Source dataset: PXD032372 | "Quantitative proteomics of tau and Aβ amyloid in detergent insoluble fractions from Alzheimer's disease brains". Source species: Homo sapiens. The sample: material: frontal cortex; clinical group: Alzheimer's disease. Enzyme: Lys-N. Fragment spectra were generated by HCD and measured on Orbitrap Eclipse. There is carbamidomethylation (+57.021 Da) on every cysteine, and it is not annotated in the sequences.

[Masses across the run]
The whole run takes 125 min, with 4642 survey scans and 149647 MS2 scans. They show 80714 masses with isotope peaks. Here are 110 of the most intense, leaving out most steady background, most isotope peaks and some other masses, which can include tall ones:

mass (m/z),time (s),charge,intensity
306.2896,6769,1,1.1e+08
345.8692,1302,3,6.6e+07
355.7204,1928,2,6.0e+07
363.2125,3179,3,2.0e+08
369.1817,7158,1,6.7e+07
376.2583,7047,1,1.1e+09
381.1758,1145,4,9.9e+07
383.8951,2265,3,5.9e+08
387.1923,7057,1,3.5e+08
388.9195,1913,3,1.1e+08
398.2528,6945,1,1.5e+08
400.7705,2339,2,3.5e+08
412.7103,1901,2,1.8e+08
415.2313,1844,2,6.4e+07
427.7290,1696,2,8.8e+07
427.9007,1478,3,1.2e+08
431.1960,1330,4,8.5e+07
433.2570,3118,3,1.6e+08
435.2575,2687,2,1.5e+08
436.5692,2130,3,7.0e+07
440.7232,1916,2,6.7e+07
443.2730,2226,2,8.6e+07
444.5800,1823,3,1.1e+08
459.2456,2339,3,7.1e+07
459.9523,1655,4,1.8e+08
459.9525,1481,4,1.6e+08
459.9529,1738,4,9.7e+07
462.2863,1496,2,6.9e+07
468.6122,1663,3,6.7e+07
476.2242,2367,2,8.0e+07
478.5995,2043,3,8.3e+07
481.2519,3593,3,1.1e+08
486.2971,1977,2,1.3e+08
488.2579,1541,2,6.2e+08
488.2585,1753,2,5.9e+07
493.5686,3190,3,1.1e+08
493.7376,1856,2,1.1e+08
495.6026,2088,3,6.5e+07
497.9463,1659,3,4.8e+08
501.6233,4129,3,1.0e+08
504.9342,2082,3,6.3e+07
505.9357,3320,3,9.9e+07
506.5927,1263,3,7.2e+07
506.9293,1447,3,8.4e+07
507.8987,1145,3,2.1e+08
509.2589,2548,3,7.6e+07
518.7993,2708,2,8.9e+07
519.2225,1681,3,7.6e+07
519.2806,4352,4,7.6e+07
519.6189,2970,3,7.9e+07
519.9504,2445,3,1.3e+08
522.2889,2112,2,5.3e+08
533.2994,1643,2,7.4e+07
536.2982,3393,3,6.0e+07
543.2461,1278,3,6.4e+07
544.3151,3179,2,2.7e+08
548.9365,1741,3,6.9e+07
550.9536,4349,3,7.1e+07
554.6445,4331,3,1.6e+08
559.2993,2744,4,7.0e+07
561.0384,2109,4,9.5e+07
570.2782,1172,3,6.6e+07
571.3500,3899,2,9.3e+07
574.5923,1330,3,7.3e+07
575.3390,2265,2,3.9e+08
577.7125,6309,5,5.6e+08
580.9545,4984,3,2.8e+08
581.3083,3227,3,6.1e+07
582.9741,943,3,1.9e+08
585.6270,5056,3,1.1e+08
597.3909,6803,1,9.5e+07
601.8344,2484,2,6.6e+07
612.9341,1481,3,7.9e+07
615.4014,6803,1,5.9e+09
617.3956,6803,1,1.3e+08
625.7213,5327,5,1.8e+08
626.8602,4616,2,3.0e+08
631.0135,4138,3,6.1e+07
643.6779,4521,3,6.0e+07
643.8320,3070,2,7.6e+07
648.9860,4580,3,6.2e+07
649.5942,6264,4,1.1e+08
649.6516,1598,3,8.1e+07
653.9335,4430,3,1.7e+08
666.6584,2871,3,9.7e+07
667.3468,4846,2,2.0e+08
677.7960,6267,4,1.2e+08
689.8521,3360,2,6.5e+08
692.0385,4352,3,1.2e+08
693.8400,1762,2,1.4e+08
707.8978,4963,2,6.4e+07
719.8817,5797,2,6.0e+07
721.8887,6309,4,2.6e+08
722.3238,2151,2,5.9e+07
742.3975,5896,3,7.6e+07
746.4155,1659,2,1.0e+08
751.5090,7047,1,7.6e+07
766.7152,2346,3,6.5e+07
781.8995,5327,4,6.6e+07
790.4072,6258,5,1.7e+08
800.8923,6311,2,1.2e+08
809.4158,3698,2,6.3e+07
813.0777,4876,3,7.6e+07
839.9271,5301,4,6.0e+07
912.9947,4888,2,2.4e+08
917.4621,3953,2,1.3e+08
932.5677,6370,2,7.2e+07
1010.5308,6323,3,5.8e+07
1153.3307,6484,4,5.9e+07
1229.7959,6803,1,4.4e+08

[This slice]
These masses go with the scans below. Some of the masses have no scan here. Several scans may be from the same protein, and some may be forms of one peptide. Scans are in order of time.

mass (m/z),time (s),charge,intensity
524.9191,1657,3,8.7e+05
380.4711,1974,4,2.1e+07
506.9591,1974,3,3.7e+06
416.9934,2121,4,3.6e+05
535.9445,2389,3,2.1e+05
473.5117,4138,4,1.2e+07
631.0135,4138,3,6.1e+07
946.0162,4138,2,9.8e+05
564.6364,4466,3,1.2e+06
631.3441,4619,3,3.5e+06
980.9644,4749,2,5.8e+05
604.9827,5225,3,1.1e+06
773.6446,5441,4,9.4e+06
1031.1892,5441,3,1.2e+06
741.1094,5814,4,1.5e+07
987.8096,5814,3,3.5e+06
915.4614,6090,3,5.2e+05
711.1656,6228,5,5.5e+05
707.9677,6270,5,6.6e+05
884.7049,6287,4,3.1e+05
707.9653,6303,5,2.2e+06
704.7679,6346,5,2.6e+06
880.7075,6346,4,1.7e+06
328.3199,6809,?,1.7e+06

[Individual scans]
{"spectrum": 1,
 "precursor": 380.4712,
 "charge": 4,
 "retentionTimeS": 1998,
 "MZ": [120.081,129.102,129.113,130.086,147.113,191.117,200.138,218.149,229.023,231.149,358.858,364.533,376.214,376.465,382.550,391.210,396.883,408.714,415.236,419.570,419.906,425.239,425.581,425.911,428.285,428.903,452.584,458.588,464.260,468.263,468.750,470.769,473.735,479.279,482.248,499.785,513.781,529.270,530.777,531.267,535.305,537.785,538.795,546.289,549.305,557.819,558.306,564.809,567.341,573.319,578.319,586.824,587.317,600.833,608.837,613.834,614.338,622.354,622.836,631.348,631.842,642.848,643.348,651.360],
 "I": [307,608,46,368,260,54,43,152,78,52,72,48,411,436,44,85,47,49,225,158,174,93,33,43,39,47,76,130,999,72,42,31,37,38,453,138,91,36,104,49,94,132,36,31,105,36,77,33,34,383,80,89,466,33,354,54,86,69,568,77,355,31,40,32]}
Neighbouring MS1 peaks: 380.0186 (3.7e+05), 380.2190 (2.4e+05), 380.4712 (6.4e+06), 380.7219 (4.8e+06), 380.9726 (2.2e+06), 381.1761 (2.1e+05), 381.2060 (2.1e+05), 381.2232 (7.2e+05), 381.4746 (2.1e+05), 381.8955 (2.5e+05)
Best hit: KFAGRNFRNPLAK [secure]
From: Alpha-enolase (ENO1, P06733)
Identified fragments:
mz,ion
120.081,imm F
129.102,y1-18
129.113,imm R
130.086,y1-17
147.113,y1
200.138,y2-18
218.149,y2
364.533,b9^3
376.214,prec-17^4
376.465,prec-17^4+i
396.883,b10^3
415.236,y11^3
428.285,y4
464.260,y12^3
537.785,b9-17^2
546.289,b9^2
578.319,y10-17^2
586.824,y10^2
613.834,y11-17^2
622.354,y11^2
642.848,b11-17^2
643.348,b11-17^2+i
651.360,b11^2

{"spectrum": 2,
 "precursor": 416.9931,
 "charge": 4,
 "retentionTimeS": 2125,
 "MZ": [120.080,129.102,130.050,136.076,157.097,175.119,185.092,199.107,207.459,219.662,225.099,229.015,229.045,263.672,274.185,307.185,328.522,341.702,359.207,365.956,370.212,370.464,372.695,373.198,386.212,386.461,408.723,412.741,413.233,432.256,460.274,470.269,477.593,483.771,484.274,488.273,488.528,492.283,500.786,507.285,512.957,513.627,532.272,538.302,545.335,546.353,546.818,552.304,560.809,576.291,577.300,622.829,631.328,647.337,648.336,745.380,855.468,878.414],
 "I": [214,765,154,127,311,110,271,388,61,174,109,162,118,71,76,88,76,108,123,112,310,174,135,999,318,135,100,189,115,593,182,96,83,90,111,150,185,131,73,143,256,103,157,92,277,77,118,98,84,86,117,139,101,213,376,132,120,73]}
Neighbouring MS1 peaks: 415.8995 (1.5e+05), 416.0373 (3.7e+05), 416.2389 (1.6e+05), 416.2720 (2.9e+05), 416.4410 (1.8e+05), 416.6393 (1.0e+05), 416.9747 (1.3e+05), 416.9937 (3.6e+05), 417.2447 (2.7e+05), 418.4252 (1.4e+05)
Best hit: KQIRQLESHLSLGR [secure]
From: Peroxisomal membrane protein 11B (PEX11B, O96011)
Identified fragments:
mz,ion
120.080,b2-18^2
175.119,y1
263.672,b4^2
328.522,b8^3
341.702,y6^2
412.741,prec-17^4
432.256,y4
470.269,y12^3
483.771,b8-17^2
492.283,b8^2
512.957,y13^3
545.335,y5
552.304,b9-17^2
560.809,b9^2

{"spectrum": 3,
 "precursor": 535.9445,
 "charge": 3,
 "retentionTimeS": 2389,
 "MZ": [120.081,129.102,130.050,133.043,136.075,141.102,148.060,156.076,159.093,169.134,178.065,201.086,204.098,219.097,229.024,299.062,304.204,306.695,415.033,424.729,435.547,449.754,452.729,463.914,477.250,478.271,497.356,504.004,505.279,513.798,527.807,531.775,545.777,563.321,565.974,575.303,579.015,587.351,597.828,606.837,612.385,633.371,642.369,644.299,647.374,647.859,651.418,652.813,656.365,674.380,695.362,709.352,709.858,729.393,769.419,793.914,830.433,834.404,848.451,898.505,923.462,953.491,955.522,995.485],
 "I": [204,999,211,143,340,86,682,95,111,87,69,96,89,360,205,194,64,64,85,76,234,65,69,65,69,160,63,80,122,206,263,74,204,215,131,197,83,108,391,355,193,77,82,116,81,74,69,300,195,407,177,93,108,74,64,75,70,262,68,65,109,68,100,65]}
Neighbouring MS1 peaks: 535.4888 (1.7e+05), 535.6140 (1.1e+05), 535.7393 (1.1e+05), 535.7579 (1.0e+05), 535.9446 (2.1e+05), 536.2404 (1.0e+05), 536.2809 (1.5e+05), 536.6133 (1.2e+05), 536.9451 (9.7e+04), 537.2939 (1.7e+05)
Best hit: KRLVDCCSERLLG [secure]
From: MAP kinase-activating death domain protein (MADD, Q8WXG6)
Identified fragments:
mz,ion
133.043,imm C(cam)
306.695,b5^2
497.356,b4
587.351,y5
612.385,b5
644.299,b10-17^2
652.813,b10^2
656.365,y6-18
674.380,y6
709.352,b11^2
709.858,b11^2+i
834.404,y7

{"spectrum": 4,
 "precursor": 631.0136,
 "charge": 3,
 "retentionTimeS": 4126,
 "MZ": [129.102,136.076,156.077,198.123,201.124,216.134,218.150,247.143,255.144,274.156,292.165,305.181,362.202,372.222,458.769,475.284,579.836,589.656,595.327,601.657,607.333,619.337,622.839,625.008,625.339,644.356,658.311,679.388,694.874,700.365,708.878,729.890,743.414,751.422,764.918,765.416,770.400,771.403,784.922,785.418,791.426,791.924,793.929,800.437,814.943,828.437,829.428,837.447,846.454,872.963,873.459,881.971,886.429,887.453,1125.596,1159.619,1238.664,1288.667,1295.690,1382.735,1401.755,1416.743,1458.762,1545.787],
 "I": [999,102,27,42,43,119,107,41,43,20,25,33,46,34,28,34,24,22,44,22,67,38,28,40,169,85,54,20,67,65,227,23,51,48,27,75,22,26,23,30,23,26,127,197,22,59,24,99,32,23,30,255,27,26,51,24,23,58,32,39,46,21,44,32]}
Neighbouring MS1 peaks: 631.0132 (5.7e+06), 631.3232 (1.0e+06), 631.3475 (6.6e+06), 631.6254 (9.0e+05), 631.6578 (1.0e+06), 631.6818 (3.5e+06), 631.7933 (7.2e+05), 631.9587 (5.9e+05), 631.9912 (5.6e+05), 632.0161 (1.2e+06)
Best hit: KYNQLLRIEEELGSKA [secure]
From: Alpha-enolase (ENO1, P06733)
Identified fragments:
mz,ion
136.076,imm Y
198.123,int(SK-18)
201.124,y2-17
216.134,int(SK)
218.150,y2
274.156,b2-18
292.165,b2
305.181,y3
362.202,y4
458.769,b7^2
475.284,y5
579.836,b9^2
622.839,y11^2
625.008,prec-18^3
625.339,prec-17^3
644.356,b10^2
679.388,y12^2
700.365,b11-17^2
708.878,b11^2
743.414,y13^2
765.416,b12^2
784.922,b13-18^2
785.418,b13-17^2
791.426,y14-18^2
791.924,y14-17^2
793.929,b13^2
800.437,y14^2
828.437,b14-18^2
837.447,b14^2
872.963,y15-18^2
873.459,y15-17^2
881.971,y15^2
1416.743,b11

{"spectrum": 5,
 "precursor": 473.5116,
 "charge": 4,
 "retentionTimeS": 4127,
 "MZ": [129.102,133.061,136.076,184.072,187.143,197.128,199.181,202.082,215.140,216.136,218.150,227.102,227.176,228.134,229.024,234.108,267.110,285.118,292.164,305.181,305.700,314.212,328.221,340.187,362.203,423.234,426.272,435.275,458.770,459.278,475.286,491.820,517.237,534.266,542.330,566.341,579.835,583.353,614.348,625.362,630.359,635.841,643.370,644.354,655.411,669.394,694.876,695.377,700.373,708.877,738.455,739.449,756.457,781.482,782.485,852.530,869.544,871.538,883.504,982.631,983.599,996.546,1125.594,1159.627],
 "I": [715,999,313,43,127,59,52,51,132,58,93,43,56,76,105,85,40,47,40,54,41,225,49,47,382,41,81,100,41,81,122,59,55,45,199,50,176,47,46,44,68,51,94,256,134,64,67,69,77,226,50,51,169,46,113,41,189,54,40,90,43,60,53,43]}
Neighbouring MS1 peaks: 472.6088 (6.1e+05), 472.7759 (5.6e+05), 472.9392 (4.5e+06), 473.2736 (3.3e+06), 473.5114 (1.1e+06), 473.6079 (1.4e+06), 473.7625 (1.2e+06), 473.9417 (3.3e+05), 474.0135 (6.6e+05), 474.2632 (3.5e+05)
Same neutral mass as scan 4, at another charge and at about the same time. Recurring here: scan 4's b7^2, b9^2, b10^2, b11^2, y2, y3, y4 and y5.
Best hit: KYNQLLRIEEELGSKA [secure]
From: Alpha-enolase (ENO1, P06733)
Identified fragments:
mz,ion
136.076,imm Y
218.150,y2
292.164,b2
305.181,y3
362.203,y4
458.770,b7^2
475.286,y5
517.237,b4-17
534.266,b4
579.835,b9^2
635.841,b10-17^2
644.354,b10^2
708.877,b11^2
Likely co-fragmented peptide: KKGDILTLLNSTN/3 at m/z 472.94, with y1 133.061, y2 234.108, b5 542.330, b6 655.411, b7 756.457, b8 869.544, b9 982.631

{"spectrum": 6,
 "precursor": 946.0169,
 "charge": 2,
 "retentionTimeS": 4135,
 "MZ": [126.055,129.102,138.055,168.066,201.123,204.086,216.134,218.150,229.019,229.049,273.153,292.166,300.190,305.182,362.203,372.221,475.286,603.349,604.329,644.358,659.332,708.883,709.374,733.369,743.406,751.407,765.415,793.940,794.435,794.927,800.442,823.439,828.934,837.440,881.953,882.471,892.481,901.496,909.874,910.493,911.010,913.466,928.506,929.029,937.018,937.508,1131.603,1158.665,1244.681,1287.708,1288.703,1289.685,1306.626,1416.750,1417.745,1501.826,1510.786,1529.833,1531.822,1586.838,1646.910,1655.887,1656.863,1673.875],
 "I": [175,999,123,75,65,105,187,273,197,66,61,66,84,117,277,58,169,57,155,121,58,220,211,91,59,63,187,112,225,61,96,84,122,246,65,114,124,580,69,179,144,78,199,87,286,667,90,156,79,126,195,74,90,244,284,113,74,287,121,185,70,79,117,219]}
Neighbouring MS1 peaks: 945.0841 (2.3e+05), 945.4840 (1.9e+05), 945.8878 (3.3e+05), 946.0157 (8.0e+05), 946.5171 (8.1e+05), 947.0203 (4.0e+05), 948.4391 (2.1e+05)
Same neutral mass as scan 4, in a different charge state and at about the same time. Shared peaks include scan 4's b13^2, b14^2, y2, y3, y4, y5, y13^2 and y14^2.
Best hit: KYNQLLRIEEELGSKA [secure]
From: Alpha-enolase (ENO1, P06733)
Identified fragments:
mz,ion
201.123,y2-17
216.134,int(SK)
218.150,y2
273.153,int(GSK)
292.166,b2
305.182,y3
362.203,y4
475.286,y5
604.329,y6
644.358,b10^2
708.883,b11^2
733.369,y7
743.406,y13^2
765.415,b12^2
793.940,b13^2
800.442,y14^2
828.934,b14-17^2
837.440,b14^2
892.481,b15-18^2
901.496,b15^2
937.018,prec-18^2
937.508,prec-17^2
1131.603,y10
1158.665,b9
1244.681,y11
1287.708,b10
1288.703,b10+i
1416.750,b11
1417.745,b11+i
1529.833,b12
1586.838,b13
1655.887,b14-18
1656.863,b14-17
1673.875,b14

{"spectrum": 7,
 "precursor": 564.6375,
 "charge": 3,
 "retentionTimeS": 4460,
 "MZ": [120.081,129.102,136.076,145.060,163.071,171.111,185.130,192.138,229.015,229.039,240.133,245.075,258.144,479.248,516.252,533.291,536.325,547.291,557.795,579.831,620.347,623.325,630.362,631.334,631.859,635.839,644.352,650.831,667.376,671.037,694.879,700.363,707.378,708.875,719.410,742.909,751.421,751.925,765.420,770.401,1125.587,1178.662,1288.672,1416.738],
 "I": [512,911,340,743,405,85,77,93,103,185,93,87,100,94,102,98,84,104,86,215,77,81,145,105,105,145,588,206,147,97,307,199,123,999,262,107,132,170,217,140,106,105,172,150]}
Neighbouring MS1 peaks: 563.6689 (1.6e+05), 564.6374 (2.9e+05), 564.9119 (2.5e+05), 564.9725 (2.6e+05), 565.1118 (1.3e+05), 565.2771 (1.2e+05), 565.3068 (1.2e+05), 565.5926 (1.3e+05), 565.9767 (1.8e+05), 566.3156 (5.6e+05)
Compared with scan 5, this peptide measures about 199.13 Da lighter. Shared peaks include scan 5's b9^2, b10^2 and b11^2. Moved by the same mass: scan 5's y4 to 163.071 (y2 here).
Best hit: KYNQLLRIEEELGS [probable]
From: Alpha-enolase (ENO1, P06733)
Identified fragments:
mz,ion
136.076,imm Y
145.060,y2-18
163.071,y2
171.111,int(LG)
258.144,y3-18
516.252,b4-18
579.831,b9^2
635.839,b10-17^2
644.352,b10^2
700.363,b11-17^2
708.875,b11^2
765.420,b12^2
1416.738,b11

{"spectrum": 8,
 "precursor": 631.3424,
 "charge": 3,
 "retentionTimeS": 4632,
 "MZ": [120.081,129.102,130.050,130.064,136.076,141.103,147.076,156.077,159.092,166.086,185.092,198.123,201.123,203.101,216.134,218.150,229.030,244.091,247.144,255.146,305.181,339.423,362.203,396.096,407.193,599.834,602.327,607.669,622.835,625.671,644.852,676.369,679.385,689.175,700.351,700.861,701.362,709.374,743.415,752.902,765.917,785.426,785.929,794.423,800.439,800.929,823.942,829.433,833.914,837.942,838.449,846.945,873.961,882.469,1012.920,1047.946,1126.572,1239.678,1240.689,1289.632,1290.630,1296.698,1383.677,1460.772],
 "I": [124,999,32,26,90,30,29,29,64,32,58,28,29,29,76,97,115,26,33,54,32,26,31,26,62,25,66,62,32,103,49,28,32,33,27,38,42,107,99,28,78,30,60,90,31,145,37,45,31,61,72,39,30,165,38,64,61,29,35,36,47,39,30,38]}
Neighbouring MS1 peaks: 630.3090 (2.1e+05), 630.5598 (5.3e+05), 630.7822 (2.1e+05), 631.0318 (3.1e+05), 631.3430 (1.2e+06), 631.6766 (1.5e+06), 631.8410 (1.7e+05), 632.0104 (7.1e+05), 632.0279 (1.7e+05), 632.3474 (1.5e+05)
Relative to scan 6, this peptide measures about 0.99 Da heavier. Recurring here: that scan's y2, y3, y4 and y13^2. Shifted by that mass, divided by the ion's charge: that scan's b10^2 to 644.852, b11^2 to 709.374, b12^2 to 765.917, b13^2 to 794.423, b14^2 to 837.942.
Best hit: KYN(deam)QLLRIEEELGSKA [secure]
From: Alpha-enolase (ENO1, P06733)
Identified fragments:
mz,ion
136.076,imm Y
201.123,y2-17
218.150,y2
305.181,y3
362.203,y4
407.193,b3
622.835,y11^2
625.671,prec-17^3
644.852,b10^2
679.385,y12^2
700.351,b11-18^2
700.861,b11-17^2
701.362,b11-17^2+i
709.374,b11^2
743.415,y13^2
765.917,b12^2
785.426,b13-18^2
794.423,b13^2
800.929,y14^2
829.433,b14-17^2
837.942,b14^2
838.449,b14^2+i
873.961,y15-17^2
882.469,y15^2

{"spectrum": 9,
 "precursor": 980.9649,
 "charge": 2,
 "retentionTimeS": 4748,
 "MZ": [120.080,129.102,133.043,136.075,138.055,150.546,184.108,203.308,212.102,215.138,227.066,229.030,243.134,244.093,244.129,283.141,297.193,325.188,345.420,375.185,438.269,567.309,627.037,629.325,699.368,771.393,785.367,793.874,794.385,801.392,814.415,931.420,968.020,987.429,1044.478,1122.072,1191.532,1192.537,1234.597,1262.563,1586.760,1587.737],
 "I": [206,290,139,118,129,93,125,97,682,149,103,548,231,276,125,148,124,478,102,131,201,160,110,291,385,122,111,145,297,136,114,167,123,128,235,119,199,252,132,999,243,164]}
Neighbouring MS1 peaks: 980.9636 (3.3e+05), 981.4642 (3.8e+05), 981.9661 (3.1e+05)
Best hit: KDATNVGDEGGFAPNILEN [probable]
From: Alpha-enolase (ENO1, P06733) (or a close relative)
Identified fragments:
mz,ion
120.080,imm F
244.093,y2-18
244.129,b2
283.141,int(APN)
325.188,int(PNI)
375.185,y3
438.269,int(PNIL)
629.325,b6
699.368,y6
785.367,b16-17^2
793.874,b16^2
987.429,b10
1044.478,b11
1191.532,b12
1192.537,b12+i
1262.563,b13
1586.760,b16

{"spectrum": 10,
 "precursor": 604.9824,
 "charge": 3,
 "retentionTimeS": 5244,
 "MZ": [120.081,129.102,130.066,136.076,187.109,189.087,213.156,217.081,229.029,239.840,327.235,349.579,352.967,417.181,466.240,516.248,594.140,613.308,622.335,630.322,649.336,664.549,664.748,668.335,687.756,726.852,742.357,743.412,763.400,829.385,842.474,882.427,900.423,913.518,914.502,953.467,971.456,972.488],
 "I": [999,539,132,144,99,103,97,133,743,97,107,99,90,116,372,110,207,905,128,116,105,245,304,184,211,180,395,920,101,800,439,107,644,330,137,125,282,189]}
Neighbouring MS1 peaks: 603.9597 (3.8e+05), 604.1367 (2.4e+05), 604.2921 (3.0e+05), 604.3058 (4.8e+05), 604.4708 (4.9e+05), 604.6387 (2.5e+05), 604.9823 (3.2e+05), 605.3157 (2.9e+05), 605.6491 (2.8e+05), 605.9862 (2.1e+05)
Best hit: KVVIGMDVAASEFFRSG [secure]
From: Alpha-enolase (ENO1, P06733)
Identified fragments:
mz,ion
120.081,imm F
189.087,int(SE-28)
217.081,int(SE)
327.235,b3
417.181,int(IGMD)
466.240,y4
613.308,y5
742.357,y6
743.412,b7
829.385,y7
842.474,b8
900.423,y8
913.518,b9
971.456,y9

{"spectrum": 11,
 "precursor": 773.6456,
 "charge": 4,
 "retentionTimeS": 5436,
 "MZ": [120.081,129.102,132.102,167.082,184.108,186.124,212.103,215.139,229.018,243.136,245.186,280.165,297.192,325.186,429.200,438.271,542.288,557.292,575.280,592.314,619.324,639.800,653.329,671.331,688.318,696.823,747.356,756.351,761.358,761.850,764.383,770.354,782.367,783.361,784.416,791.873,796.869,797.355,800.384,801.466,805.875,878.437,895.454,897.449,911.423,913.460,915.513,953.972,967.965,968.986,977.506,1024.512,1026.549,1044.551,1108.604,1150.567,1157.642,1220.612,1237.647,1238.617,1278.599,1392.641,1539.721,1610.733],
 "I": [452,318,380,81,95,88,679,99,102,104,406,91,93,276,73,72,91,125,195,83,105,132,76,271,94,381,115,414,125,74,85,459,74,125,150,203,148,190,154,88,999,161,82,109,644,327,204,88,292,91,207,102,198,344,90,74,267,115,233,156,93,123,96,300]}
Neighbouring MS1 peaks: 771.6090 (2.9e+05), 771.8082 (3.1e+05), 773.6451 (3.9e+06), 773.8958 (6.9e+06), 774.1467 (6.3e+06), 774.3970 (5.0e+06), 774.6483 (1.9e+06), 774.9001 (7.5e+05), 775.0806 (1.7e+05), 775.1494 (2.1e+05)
Best hit: KYGKDATNVGDEGGFAPNILENKEGLELL [secure]
From: Alpha-enolase (ENO1, P06733)
Identified fragments:
mz,ion
120.081,imm F
132.102,y1
184.108,int(PN-28)
186.124,int(GK)
212.103,int(PN)
215.139,int(LE-28)
243.136,int(LE)
245.186,y2
325.186,int(PNI)
429.200,int(EGLE)
438.271,int(PNIL)
575.280,b11^2
592.314,b5
639.800,b12^2
696.823,b14^2
761.358,b15-18^2
761.850,b15-17^2
770.354,b15^2
796.869,b16-18^2
797.355,b16-17^2
801.466,y7
805.875,b16^2
878.437,b8
911.423,b18^2
915.513,y8
967.965,b19^2
977.506,b9
1024.512,b20^2
1026.549,y9-18
1044.551,y9
1157.642,y10
1278.599,b12
1392.641,b14
1539.721,b15
1610.733,b16

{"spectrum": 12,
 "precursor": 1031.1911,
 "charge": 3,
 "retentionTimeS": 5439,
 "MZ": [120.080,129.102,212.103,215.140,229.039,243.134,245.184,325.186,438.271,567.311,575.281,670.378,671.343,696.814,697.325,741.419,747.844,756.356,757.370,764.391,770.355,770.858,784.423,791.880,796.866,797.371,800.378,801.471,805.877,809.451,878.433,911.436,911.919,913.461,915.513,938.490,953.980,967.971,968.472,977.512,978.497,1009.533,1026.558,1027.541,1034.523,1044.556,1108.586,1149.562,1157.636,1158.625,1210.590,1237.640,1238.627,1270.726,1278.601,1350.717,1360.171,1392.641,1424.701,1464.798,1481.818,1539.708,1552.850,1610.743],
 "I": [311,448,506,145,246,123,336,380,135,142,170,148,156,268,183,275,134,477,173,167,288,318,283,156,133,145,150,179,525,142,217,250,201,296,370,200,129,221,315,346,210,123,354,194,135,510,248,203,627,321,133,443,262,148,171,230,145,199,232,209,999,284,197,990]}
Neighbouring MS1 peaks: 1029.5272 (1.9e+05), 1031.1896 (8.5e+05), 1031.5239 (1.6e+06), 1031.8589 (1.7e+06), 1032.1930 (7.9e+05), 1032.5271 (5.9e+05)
Same neutral mass as scan 11, in a different charge state and at about the same time. Recurring here: scan 11's b16^2, b18^2, b19^2, y2, y7, y8, y9 and y10.
Best hit: KYGKDATNVGDEGGFAPNILENKEGLELL [secure]
From: Alpha-enolase (ENO1, P06733)
Identified fragments:
mz,ion
120.080,imm F
212.103,int(PN)
215.140,int(LE-28)
243.134,int(LE)
245.184,y2
325.186,int(PNI)
438.271,int(PNIL)
567.311,int(PNILE)
575.281,b11^2
696.814,b14^2
741.419,y13^2
764.391,b7
770.355,b15^2
770.858,b15^2+i
796.866,b16-18^2
797.371,b16-17^2
801.471,y7
805.877,b16^2
878.433,b8
911.436,b18^2
915.513,y8
967.971,b19^2
968.472,b19^2+i
977.512,b9
1026.558,y9-18
1027.541,y9-17
1034.523,b10
1044.556,y9
1149.562,b11
1157.636,y10
1270.726,y11
1278.601,b12
1392.641,b14
1464.798,y13-17
1481.818,y13
1539.708,b15
1552.850,y14
1610.743,b16

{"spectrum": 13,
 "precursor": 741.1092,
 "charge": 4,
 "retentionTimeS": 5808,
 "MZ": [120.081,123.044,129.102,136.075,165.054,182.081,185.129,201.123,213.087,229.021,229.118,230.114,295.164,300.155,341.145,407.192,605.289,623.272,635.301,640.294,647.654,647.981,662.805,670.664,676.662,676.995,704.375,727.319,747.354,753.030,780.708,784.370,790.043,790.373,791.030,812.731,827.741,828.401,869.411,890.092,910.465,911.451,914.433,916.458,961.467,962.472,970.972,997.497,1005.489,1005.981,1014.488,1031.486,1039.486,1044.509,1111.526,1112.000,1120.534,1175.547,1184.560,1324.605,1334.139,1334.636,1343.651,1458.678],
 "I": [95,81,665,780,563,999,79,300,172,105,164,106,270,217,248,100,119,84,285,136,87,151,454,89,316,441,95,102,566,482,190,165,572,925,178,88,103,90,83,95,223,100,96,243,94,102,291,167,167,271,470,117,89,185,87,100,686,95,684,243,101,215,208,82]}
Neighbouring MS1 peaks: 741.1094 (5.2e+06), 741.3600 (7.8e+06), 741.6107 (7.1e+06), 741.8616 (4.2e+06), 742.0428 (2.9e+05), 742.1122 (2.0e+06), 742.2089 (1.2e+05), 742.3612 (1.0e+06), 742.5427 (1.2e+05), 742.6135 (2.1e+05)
Best hit: KYDLDFKSPDDPSRYISPDQLADLY [secure]
From: Alpha-enolase (ENO1, P06733)
Identified fragments:
mz,ion
120.081,imm F
136.075,imm Y
182.081,y1
185.129,int(LA)
201.123,int(IS)
213.087,int(PD)
229.118,int(DL)
295.164,y2
300.155,int(LAD)
341.145,int(PDQ)
407.192,b3
605.289,b10^2
635.301,b5
640.294,int(PDQLAD)
647.654,b16^3
662.805,b11^2
676.662,b17^3
676.995,b17^3+i
704.375,int(PSRYIS)
747.354,b19^3
790.043,b20^3
790.373,b20^3+i
827.741,b21^3
910.465,b7
914.433,b15^2
970.972,b16^2
997.497,b8
1005.489,b17-18^2
1005.981,b17-17^2
1014.488,b17^2
1111.526,b19-18^2
1120.534,b19^2
1175.547,b20-18^2
1184.560,b20^2
1324.605,b11
1334.139,b23^2
1334.636,b23^2+i

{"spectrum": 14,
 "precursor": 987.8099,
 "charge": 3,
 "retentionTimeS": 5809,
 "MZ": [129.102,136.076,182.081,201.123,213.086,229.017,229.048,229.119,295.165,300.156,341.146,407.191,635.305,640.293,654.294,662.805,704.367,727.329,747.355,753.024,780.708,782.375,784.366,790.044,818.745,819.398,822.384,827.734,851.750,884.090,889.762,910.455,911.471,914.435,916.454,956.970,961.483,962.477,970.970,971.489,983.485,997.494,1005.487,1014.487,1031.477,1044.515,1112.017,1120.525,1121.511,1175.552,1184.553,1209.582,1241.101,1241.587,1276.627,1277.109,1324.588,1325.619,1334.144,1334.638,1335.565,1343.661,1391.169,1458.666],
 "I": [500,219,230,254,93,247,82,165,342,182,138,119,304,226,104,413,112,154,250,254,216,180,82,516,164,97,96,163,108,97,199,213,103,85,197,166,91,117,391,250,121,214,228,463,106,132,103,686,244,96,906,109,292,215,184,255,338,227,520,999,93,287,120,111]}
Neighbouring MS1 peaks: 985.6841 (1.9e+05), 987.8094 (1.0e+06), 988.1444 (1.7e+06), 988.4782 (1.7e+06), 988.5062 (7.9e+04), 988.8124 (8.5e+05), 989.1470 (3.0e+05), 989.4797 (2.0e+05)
The same neutral mass as scan 13, at another charge and at about the same time. Shared peaks include that scan's b15^2, b16^2, b17^2, b19^2, b20^2, b23^2, y1 and y2.
Best hit: KYDLDFKSPDDPSRYISPDQLADLY [secure]
From: Alpha-enolase (ENO1, P06733)
Identified fragments:
mz,ion
136.076,imm Y
182.081,y1
201.123,int(IS)
213.086,int(PD)
229.119,int(DL)
295.165,y2
300.156,int(LAD)
341.146,int(PDQ)
407.191,b3
635.305,b5
640.293,int(PDQLAD)
654.294,b11-17^2
662.805,b11^2
704.367,y6-18
782.375,b6
819.398,y14^2
910.455,b7
914.435,b15^2
916.454,y8-18
970.970,b16^2
997.494,b8
1005.487,b17-18^2
1014.487,b17^2
1112.017,b19-17^2
1120.525,b19^2
1175.552,b20-18^2
1184.553,b20^2
1209.582,b10
1241.101,b21^2
1276.627,b22^2
1324.588,b11
1325.619,b23-17^2
1334.144,b23^2
1334.638,b23^2+i

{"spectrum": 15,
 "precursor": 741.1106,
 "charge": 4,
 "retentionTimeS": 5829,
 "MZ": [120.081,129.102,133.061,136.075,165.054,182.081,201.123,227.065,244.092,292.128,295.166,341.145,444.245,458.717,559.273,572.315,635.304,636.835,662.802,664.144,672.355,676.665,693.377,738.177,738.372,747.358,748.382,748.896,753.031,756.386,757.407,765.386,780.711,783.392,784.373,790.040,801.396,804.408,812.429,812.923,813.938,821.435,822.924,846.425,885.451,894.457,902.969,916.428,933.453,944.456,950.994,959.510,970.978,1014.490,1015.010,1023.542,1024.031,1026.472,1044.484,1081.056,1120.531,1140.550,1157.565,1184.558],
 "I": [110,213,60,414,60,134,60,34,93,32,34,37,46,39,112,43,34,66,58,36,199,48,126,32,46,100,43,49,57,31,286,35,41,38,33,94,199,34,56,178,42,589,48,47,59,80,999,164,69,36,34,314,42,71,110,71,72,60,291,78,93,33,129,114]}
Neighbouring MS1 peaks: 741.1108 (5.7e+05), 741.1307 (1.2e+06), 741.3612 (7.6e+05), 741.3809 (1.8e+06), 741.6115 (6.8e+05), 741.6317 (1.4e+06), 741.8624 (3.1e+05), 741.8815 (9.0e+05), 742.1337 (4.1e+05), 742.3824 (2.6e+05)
The same neutral mass as scan 14, in a different charge state and at about the same time. The peaks in common include scan 14's b5, b11^2, b16^2, b17^2, b19^2, b20^2, y1 and y2.
Best hit: KYDLDFKSPDDPSRYISPDQLADLY [probable]
From: Alpha-enolase (ENO1, P06733)
Identified fragments:
mz,ion
120.081,imm F
136.075,imm Y
182.081,y1
295.166,y2
341.145,int(PDQ)
635.304,b5
662.802,b11^2
676.665,b17^3
747.358,b19^3
790.040,b20^3
916.428,y8-18
970.978,b16^2
1014.490,b17^2
1026.472,y18^2
1120.531,b19^2
1184.558,b20^2
Likely co-fragmented peptide: KSIDDLEDQLYQQLEQNRRLTNEL/4 at m/z 741.13, with b4 444.245, b5 559.273, b6 672.355, b7 801.396, b9 1044.484, b10 1157.565

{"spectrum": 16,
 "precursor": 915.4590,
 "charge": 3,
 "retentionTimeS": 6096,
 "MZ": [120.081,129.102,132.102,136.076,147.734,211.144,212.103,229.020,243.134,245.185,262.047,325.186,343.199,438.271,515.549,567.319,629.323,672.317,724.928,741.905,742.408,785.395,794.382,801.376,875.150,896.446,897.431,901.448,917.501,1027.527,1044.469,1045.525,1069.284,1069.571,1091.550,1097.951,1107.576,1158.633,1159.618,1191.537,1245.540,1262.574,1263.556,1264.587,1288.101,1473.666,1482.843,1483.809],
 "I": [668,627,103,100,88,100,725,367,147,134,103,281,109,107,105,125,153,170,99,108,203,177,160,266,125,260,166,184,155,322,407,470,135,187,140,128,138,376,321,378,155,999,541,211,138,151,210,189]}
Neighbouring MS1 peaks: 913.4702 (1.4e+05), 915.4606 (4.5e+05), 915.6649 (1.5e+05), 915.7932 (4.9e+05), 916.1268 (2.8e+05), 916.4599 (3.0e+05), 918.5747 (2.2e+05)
Against scan 9, this peptide measures about 783.44 Da heavier. Recurring here: that scan's b6, b11, b12 and b13. Moved by the same mass: scan 9's y3 to 1158.633 (y10 here).
Best hit: KDATNVGDEGGFAPNILEN(deam)KEGLELL [favoured]
From: Alpha-enolase (ENO1, P06733), if the peptide is right
Identified fragments:
mz,ion
120.081,imm F
132.102,y1
212.103,int(PN)
243.134,int(LE)
245.185,y2
325.186,int(PNI)
438.271,int(PNIL)
567.319,int(PNILE)
629.323,b6
741.905,y13^2
801.376,b8
1027.527,y9-18
1044.469,b11
1045.525,y9
1158.633,y10
1191.537,b12
1245.540,b13-17
1262.574,b13
1473.666,b15

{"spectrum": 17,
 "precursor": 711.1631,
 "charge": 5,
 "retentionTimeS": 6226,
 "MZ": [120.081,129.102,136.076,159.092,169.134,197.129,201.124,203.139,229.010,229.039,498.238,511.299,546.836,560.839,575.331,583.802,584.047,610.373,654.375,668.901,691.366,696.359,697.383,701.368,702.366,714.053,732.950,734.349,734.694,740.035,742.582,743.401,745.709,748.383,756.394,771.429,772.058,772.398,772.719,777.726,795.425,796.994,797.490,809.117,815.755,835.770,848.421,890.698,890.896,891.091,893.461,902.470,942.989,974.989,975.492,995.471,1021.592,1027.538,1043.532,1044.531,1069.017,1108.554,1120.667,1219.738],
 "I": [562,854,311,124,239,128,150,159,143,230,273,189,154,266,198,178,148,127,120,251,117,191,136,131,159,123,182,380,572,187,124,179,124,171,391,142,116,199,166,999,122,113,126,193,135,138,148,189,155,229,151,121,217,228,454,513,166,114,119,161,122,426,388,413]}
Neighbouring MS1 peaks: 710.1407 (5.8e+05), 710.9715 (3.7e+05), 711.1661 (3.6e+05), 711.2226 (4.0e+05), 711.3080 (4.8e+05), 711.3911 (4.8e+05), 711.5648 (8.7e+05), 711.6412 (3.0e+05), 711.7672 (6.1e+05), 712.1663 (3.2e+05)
Best hit: KLAMQEFM(ox)ILPVGAANFREAM(ox)RIGAEVYHNL [uncertain]
From: Alpha-enolase (ENO1, P06733), if the peptide is right
Identified fragments:
mz,ion
120.081,imm F
136.076,imm Y
498.238,b8^2
701.368,b6
777.726,y21^3
995.471,b8
1108.554,b9

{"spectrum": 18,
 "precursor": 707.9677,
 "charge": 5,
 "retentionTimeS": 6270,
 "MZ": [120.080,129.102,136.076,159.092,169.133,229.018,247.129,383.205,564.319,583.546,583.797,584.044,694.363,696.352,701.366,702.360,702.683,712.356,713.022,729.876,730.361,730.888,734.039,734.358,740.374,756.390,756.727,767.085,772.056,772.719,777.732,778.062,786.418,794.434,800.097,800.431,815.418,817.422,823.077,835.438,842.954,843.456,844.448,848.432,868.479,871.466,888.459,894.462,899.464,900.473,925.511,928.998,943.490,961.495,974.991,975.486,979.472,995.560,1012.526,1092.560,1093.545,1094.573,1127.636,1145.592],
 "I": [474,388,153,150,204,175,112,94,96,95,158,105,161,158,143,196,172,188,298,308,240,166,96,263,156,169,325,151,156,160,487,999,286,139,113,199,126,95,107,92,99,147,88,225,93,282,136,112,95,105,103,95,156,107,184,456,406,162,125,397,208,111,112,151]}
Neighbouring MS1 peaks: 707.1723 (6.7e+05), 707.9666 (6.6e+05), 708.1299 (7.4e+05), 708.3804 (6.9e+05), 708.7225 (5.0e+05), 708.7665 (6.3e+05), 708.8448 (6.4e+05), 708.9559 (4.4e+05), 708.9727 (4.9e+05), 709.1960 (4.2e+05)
Best hit: KLAMQEFMILPVGAANFREAM(ox)RIGAEVYHNL [uncertain]
From: Alpha-enolase (ENO1, P06733), if the peptide is right
Identified fragments:
mz,ion
120.080,imm F
136.076,imm Y
383.205,y3
701.366,b6
712.356,y19^3
777.732,y21^3
778.062,y21^3+i
815.418,y22^3
848.432,b7
979.472,b8
1092.560,b9

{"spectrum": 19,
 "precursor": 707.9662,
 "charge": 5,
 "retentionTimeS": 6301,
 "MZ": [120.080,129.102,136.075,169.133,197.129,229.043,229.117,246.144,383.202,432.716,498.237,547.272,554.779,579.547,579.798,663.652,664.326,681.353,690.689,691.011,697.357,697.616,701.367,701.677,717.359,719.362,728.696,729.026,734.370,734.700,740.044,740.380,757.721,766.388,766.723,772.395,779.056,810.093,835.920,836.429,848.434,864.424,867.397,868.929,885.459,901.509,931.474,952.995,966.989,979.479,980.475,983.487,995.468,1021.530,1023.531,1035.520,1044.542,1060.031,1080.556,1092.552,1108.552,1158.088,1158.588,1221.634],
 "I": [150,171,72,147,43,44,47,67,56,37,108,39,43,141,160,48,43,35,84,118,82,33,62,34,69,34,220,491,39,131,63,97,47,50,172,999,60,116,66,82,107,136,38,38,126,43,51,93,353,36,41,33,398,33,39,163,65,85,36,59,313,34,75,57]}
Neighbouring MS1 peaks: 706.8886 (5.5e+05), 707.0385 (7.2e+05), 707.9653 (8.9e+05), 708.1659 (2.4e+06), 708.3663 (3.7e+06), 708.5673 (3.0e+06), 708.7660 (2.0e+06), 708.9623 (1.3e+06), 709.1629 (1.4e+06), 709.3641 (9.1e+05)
Best hit: KLAM(ox)QEFMILPVGAANFREAMRIGAEVYHNL [favoured]; KLAMQEFM(ox)ILPVGAANFREAMRIGAEVYHNL [outside chance]
From: Alpha-enolase (ENO1, P06733)
Identified fragments, taking the likeliest candidate:
mz,ion
120.080,imm F
136.075,imm Y
169.133,int(PV-28)
197.129,int(PV)
229.117,y2-17
246.144,y2
383.202,y3
432.716,b7^2
498.237,b8^2
554.779,b9^2
717.359,b6
740.044,y20^3
740.380,y20^3+i
772.395,y21^3
810.093,y22^3
836.429,a7
864.424,b7
931.474,b8-64
995.468,b8
1060.031,y19^2
1080.556,a9
1108.552,b9
1158.088,y21^2
1158.588,y21^2+i
1221.634,b10

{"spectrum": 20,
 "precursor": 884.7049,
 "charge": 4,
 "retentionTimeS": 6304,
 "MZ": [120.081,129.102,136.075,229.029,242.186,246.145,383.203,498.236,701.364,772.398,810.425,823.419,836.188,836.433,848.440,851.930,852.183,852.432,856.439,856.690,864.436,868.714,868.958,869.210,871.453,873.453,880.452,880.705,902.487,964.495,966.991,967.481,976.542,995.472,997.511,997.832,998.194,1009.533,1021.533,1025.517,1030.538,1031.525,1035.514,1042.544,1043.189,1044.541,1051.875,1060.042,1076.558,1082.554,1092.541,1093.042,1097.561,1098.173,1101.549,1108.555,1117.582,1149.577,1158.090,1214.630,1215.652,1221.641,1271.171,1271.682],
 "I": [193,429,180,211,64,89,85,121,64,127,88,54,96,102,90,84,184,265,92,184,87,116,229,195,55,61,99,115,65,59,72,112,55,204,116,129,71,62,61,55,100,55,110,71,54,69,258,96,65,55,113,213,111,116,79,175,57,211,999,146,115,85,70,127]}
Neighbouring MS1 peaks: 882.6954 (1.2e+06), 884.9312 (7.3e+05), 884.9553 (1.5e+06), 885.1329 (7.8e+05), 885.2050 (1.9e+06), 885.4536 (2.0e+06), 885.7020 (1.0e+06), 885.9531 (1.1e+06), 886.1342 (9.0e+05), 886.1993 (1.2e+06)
Best hit: KLAMQEFM(ox)ILPVGAANFREAMRIGAEVYHNL [favoured]; KLAM(ox)QEFMILPVGAANFREAMRIGAEVYHNL [outside chance]
From: Alpha-enolase (ENO1, P06733)
Identified fragments, taking the likeliest candidate:
mz,ion
120.081,imm F
136.075,imm Y
242.186,b2
246.145,y2
383.203,y3
498.236,b8^2
701.364,b6
772.398,y21^3
848.440,b7
880.452,prec-17^4
880.705,prec-17^4+i
964.495,b26^3
967.481,a8
995.472,b8
997.511,b27^3
1031.525,y18^2
1051.875,b28^3
1060.042,y19^2
1097.561,b29^3
1108.555,b9
1117.582,b20^2
1149.577,y21-17^2
1158.090,y21^2
1214.630,y22^2
1221.641,b10
1271.171,y23^2
1271.682,y23^2+i

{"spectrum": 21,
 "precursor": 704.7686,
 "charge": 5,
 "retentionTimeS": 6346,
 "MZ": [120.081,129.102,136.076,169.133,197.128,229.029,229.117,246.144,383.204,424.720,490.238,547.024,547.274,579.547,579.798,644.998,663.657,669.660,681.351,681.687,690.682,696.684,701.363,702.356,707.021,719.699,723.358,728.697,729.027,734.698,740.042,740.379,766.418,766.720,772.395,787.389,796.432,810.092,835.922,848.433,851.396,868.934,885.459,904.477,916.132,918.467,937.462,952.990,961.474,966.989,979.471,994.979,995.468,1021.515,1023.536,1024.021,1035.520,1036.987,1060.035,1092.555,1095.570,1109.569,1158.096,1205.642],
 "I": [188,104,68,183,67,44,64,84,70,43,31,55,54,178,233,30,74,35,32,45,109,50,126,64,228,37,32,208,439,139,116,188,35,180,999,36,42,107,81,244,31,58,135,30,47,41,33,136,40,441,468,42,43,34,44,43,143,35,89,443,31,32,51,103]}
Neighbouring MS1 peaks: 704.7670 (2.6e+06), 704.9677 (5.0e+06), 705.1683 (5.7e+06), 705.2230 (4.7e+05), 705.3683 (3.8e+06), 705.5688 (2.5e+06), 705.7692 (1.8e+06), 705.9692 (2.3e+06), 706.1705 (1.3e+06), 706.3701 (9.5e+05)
Best hit: KLAMQEFMILPVGAANFREAMRIGAEVYHNL [probable]
From: Alpha-enolase (ENO1, P06733)
Identified fragments:
mz,ion
120.081,imm F
136.076,imm Y
169.133,int(PV-28)
197.128,int(PV)
229.117,y2-17
246.144,y2
383.204,y3
424.720,b7^2
490.238,b8^2
701.363,b6
707.021,y19^3
772.395,y21^3
810.092,y22^3
848.433,b7
979.471,b8
1060.035,y19^2
1092.555,b9
1109.569,b20^2
1158.096,y21^2
1205.642,b10

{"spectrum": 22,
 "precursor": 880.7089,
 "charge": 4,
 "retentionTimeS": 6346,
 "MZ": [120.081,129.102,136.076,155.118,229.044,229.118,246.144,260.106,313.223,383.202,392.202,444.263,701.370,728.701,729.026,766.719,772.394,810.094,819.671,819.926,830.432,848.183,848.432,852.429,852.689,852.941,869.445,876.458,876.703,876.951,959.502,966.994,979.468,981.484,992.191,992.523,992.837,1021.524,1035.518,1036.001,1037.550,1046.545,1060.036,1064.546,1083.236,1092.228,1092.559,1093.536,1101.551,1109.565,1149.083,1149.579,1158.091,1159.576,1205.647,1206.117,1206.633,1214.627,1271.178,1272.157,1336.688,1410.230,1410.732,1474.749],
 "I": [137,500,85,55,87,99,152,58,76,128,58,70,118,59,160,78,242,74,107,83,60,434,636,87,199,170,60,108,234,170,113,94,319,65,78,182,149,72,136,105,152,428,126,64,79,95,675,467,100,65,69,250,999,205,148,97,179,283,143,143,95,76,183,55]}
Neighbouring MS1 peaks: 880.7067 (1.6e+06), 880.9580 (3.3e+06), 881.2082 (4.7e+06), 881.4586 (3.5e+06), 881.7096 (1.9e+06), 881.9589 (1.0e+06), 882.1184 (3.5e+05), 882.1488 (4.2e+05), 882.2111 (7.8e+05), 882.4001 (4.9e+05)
The same neutral mass as scan 21, at another charge and at about the same time. The peaks in common include that scan's b10, b20^2, y2, y3, y19^2, y21^2, y21^3 and y22^3.
Best hit: KLAMQEFMILPVGAANFREAMRIGAEVYHNL [probable]
From: Alpha-enolase (ENO1, P06733)
Identified fragments:
mz,ion
120.081,imm F
136.076,imm Y
229.118,y2-17
246.144,y2
260.106,int(MQ)
313.223,b3
383.202,y3
392.202,int(FMI)
444.263,b4
701.370,b6
772.394,y21^3
810.094,y22^3
830.432,b7-18
848.432,b7
876.458,prec-17^4
876.703,prec-17^4+i
876.951,prec-17^4+2i
979.468,b8
992.191,b27^3
992.523,b27^3+i
1046.545,b28^3
1060.036,y19^2
1092.228,b29^3
1092.559,b9
1093.536,y29^3
1109.565,b20^2
1149.083,y21-18^2
1149.579,y21-17^2
1158.091,y21^2
1205.647,b10
1206.117,y22-17^2
1214.627,y22^2
1271.178,y23^2
1336.688,y24^2
1410.230,y25^2
1410.732,y25^2+i
1474.749,y26^2

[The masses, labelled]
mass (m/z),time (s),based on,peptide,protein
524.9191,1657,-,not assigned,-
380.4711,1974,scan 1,KFAGRNFRNPLAK,ENO1
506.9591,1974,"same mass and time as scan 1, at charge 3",KFAGRNFRNPLAK,ENO1
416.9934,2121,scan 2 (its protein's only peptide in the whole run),KQIRQLESHLSLGR,PEX11B (rests on one peptide)
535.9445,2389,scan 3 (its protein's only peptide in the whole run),KRLVDCCSERLLG,MADD (rests on one peptide)
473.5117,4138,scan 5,KYNQLLRIEEELGSKA,ENO1
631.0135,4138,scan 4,KYNQLLRIEEELGSKA,ENO1
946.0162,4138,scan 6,KYNQLLRIEEELGSKA,ENO1
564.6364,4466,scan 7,KYNQLLRIEEELGS,ENO1
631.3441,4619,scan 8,KYN(deam)QLLRIEEELGSKA,ENO1
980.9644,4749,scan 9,KDATNVGDEGGFAPNILEN,ENO1 (or a close relative)
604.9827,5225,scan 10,KVVIGMDVAASEFFRSG,ENO1
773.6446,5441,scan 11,KYGKDATNVGDEGGFAPNILENKEGLELL,ENO1
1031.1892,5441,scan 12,KYGKDATNVGDEGGFAPNILENKEGLELL,ENO1
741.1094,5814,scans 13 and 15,KYDLDFKSPDDPSRYISPDQLADLY,ENO1
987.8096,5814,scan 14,KYDLDFKSPDDPSRYISPDQLADLY,ENO1
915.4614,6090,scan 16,KDATNVGDEGGFAPNILEN(deam)KEGLELL (uncertain),"ENO1, if the peptide is right"
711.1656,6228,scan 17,KLAMQEFM(ox)ILPVGAANFREAM(ox)RIGAEVYHNL (uncertain),"ENO1, if the peptide is right"
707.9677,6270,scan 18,KLAMQEFMILPVGAANFREAM(ox)RIGAEVYHNL (uncertain),"ENO1, if the peptide is right"
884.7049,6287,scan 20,KLAMQEFM(ox)ILPVGAANFREAMRIGAEVYHNL (site uncertain),ENO1
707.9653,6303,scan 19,KLAM(ox)QEFMILPVGAANFREAMRIGAEVYHNL (site uncertain),ENO1
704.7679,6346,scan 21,KLAMQEFMILPVGAANFREAMRIGAEVYHNL,ENO1
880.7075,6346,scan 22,KLAMQEFMILPVGAANFREAMRIGAEVYHNL,ENO1
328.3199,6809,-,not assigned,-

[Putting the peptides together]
- Scans 1, 4, 5, 6, 7, 8, 9, 10, 11, 12, 13, 14, 15, 19, 20, 21 and 22: 8 peptides of Alpha-enolase (ENO1, P06733). These scans cover residues 162-192, 199-227, 239-280 and 406-434 of its 434 residues. 1 of the peptides could also come from a close relative. Scans 16, 17 and 18 may belong here too.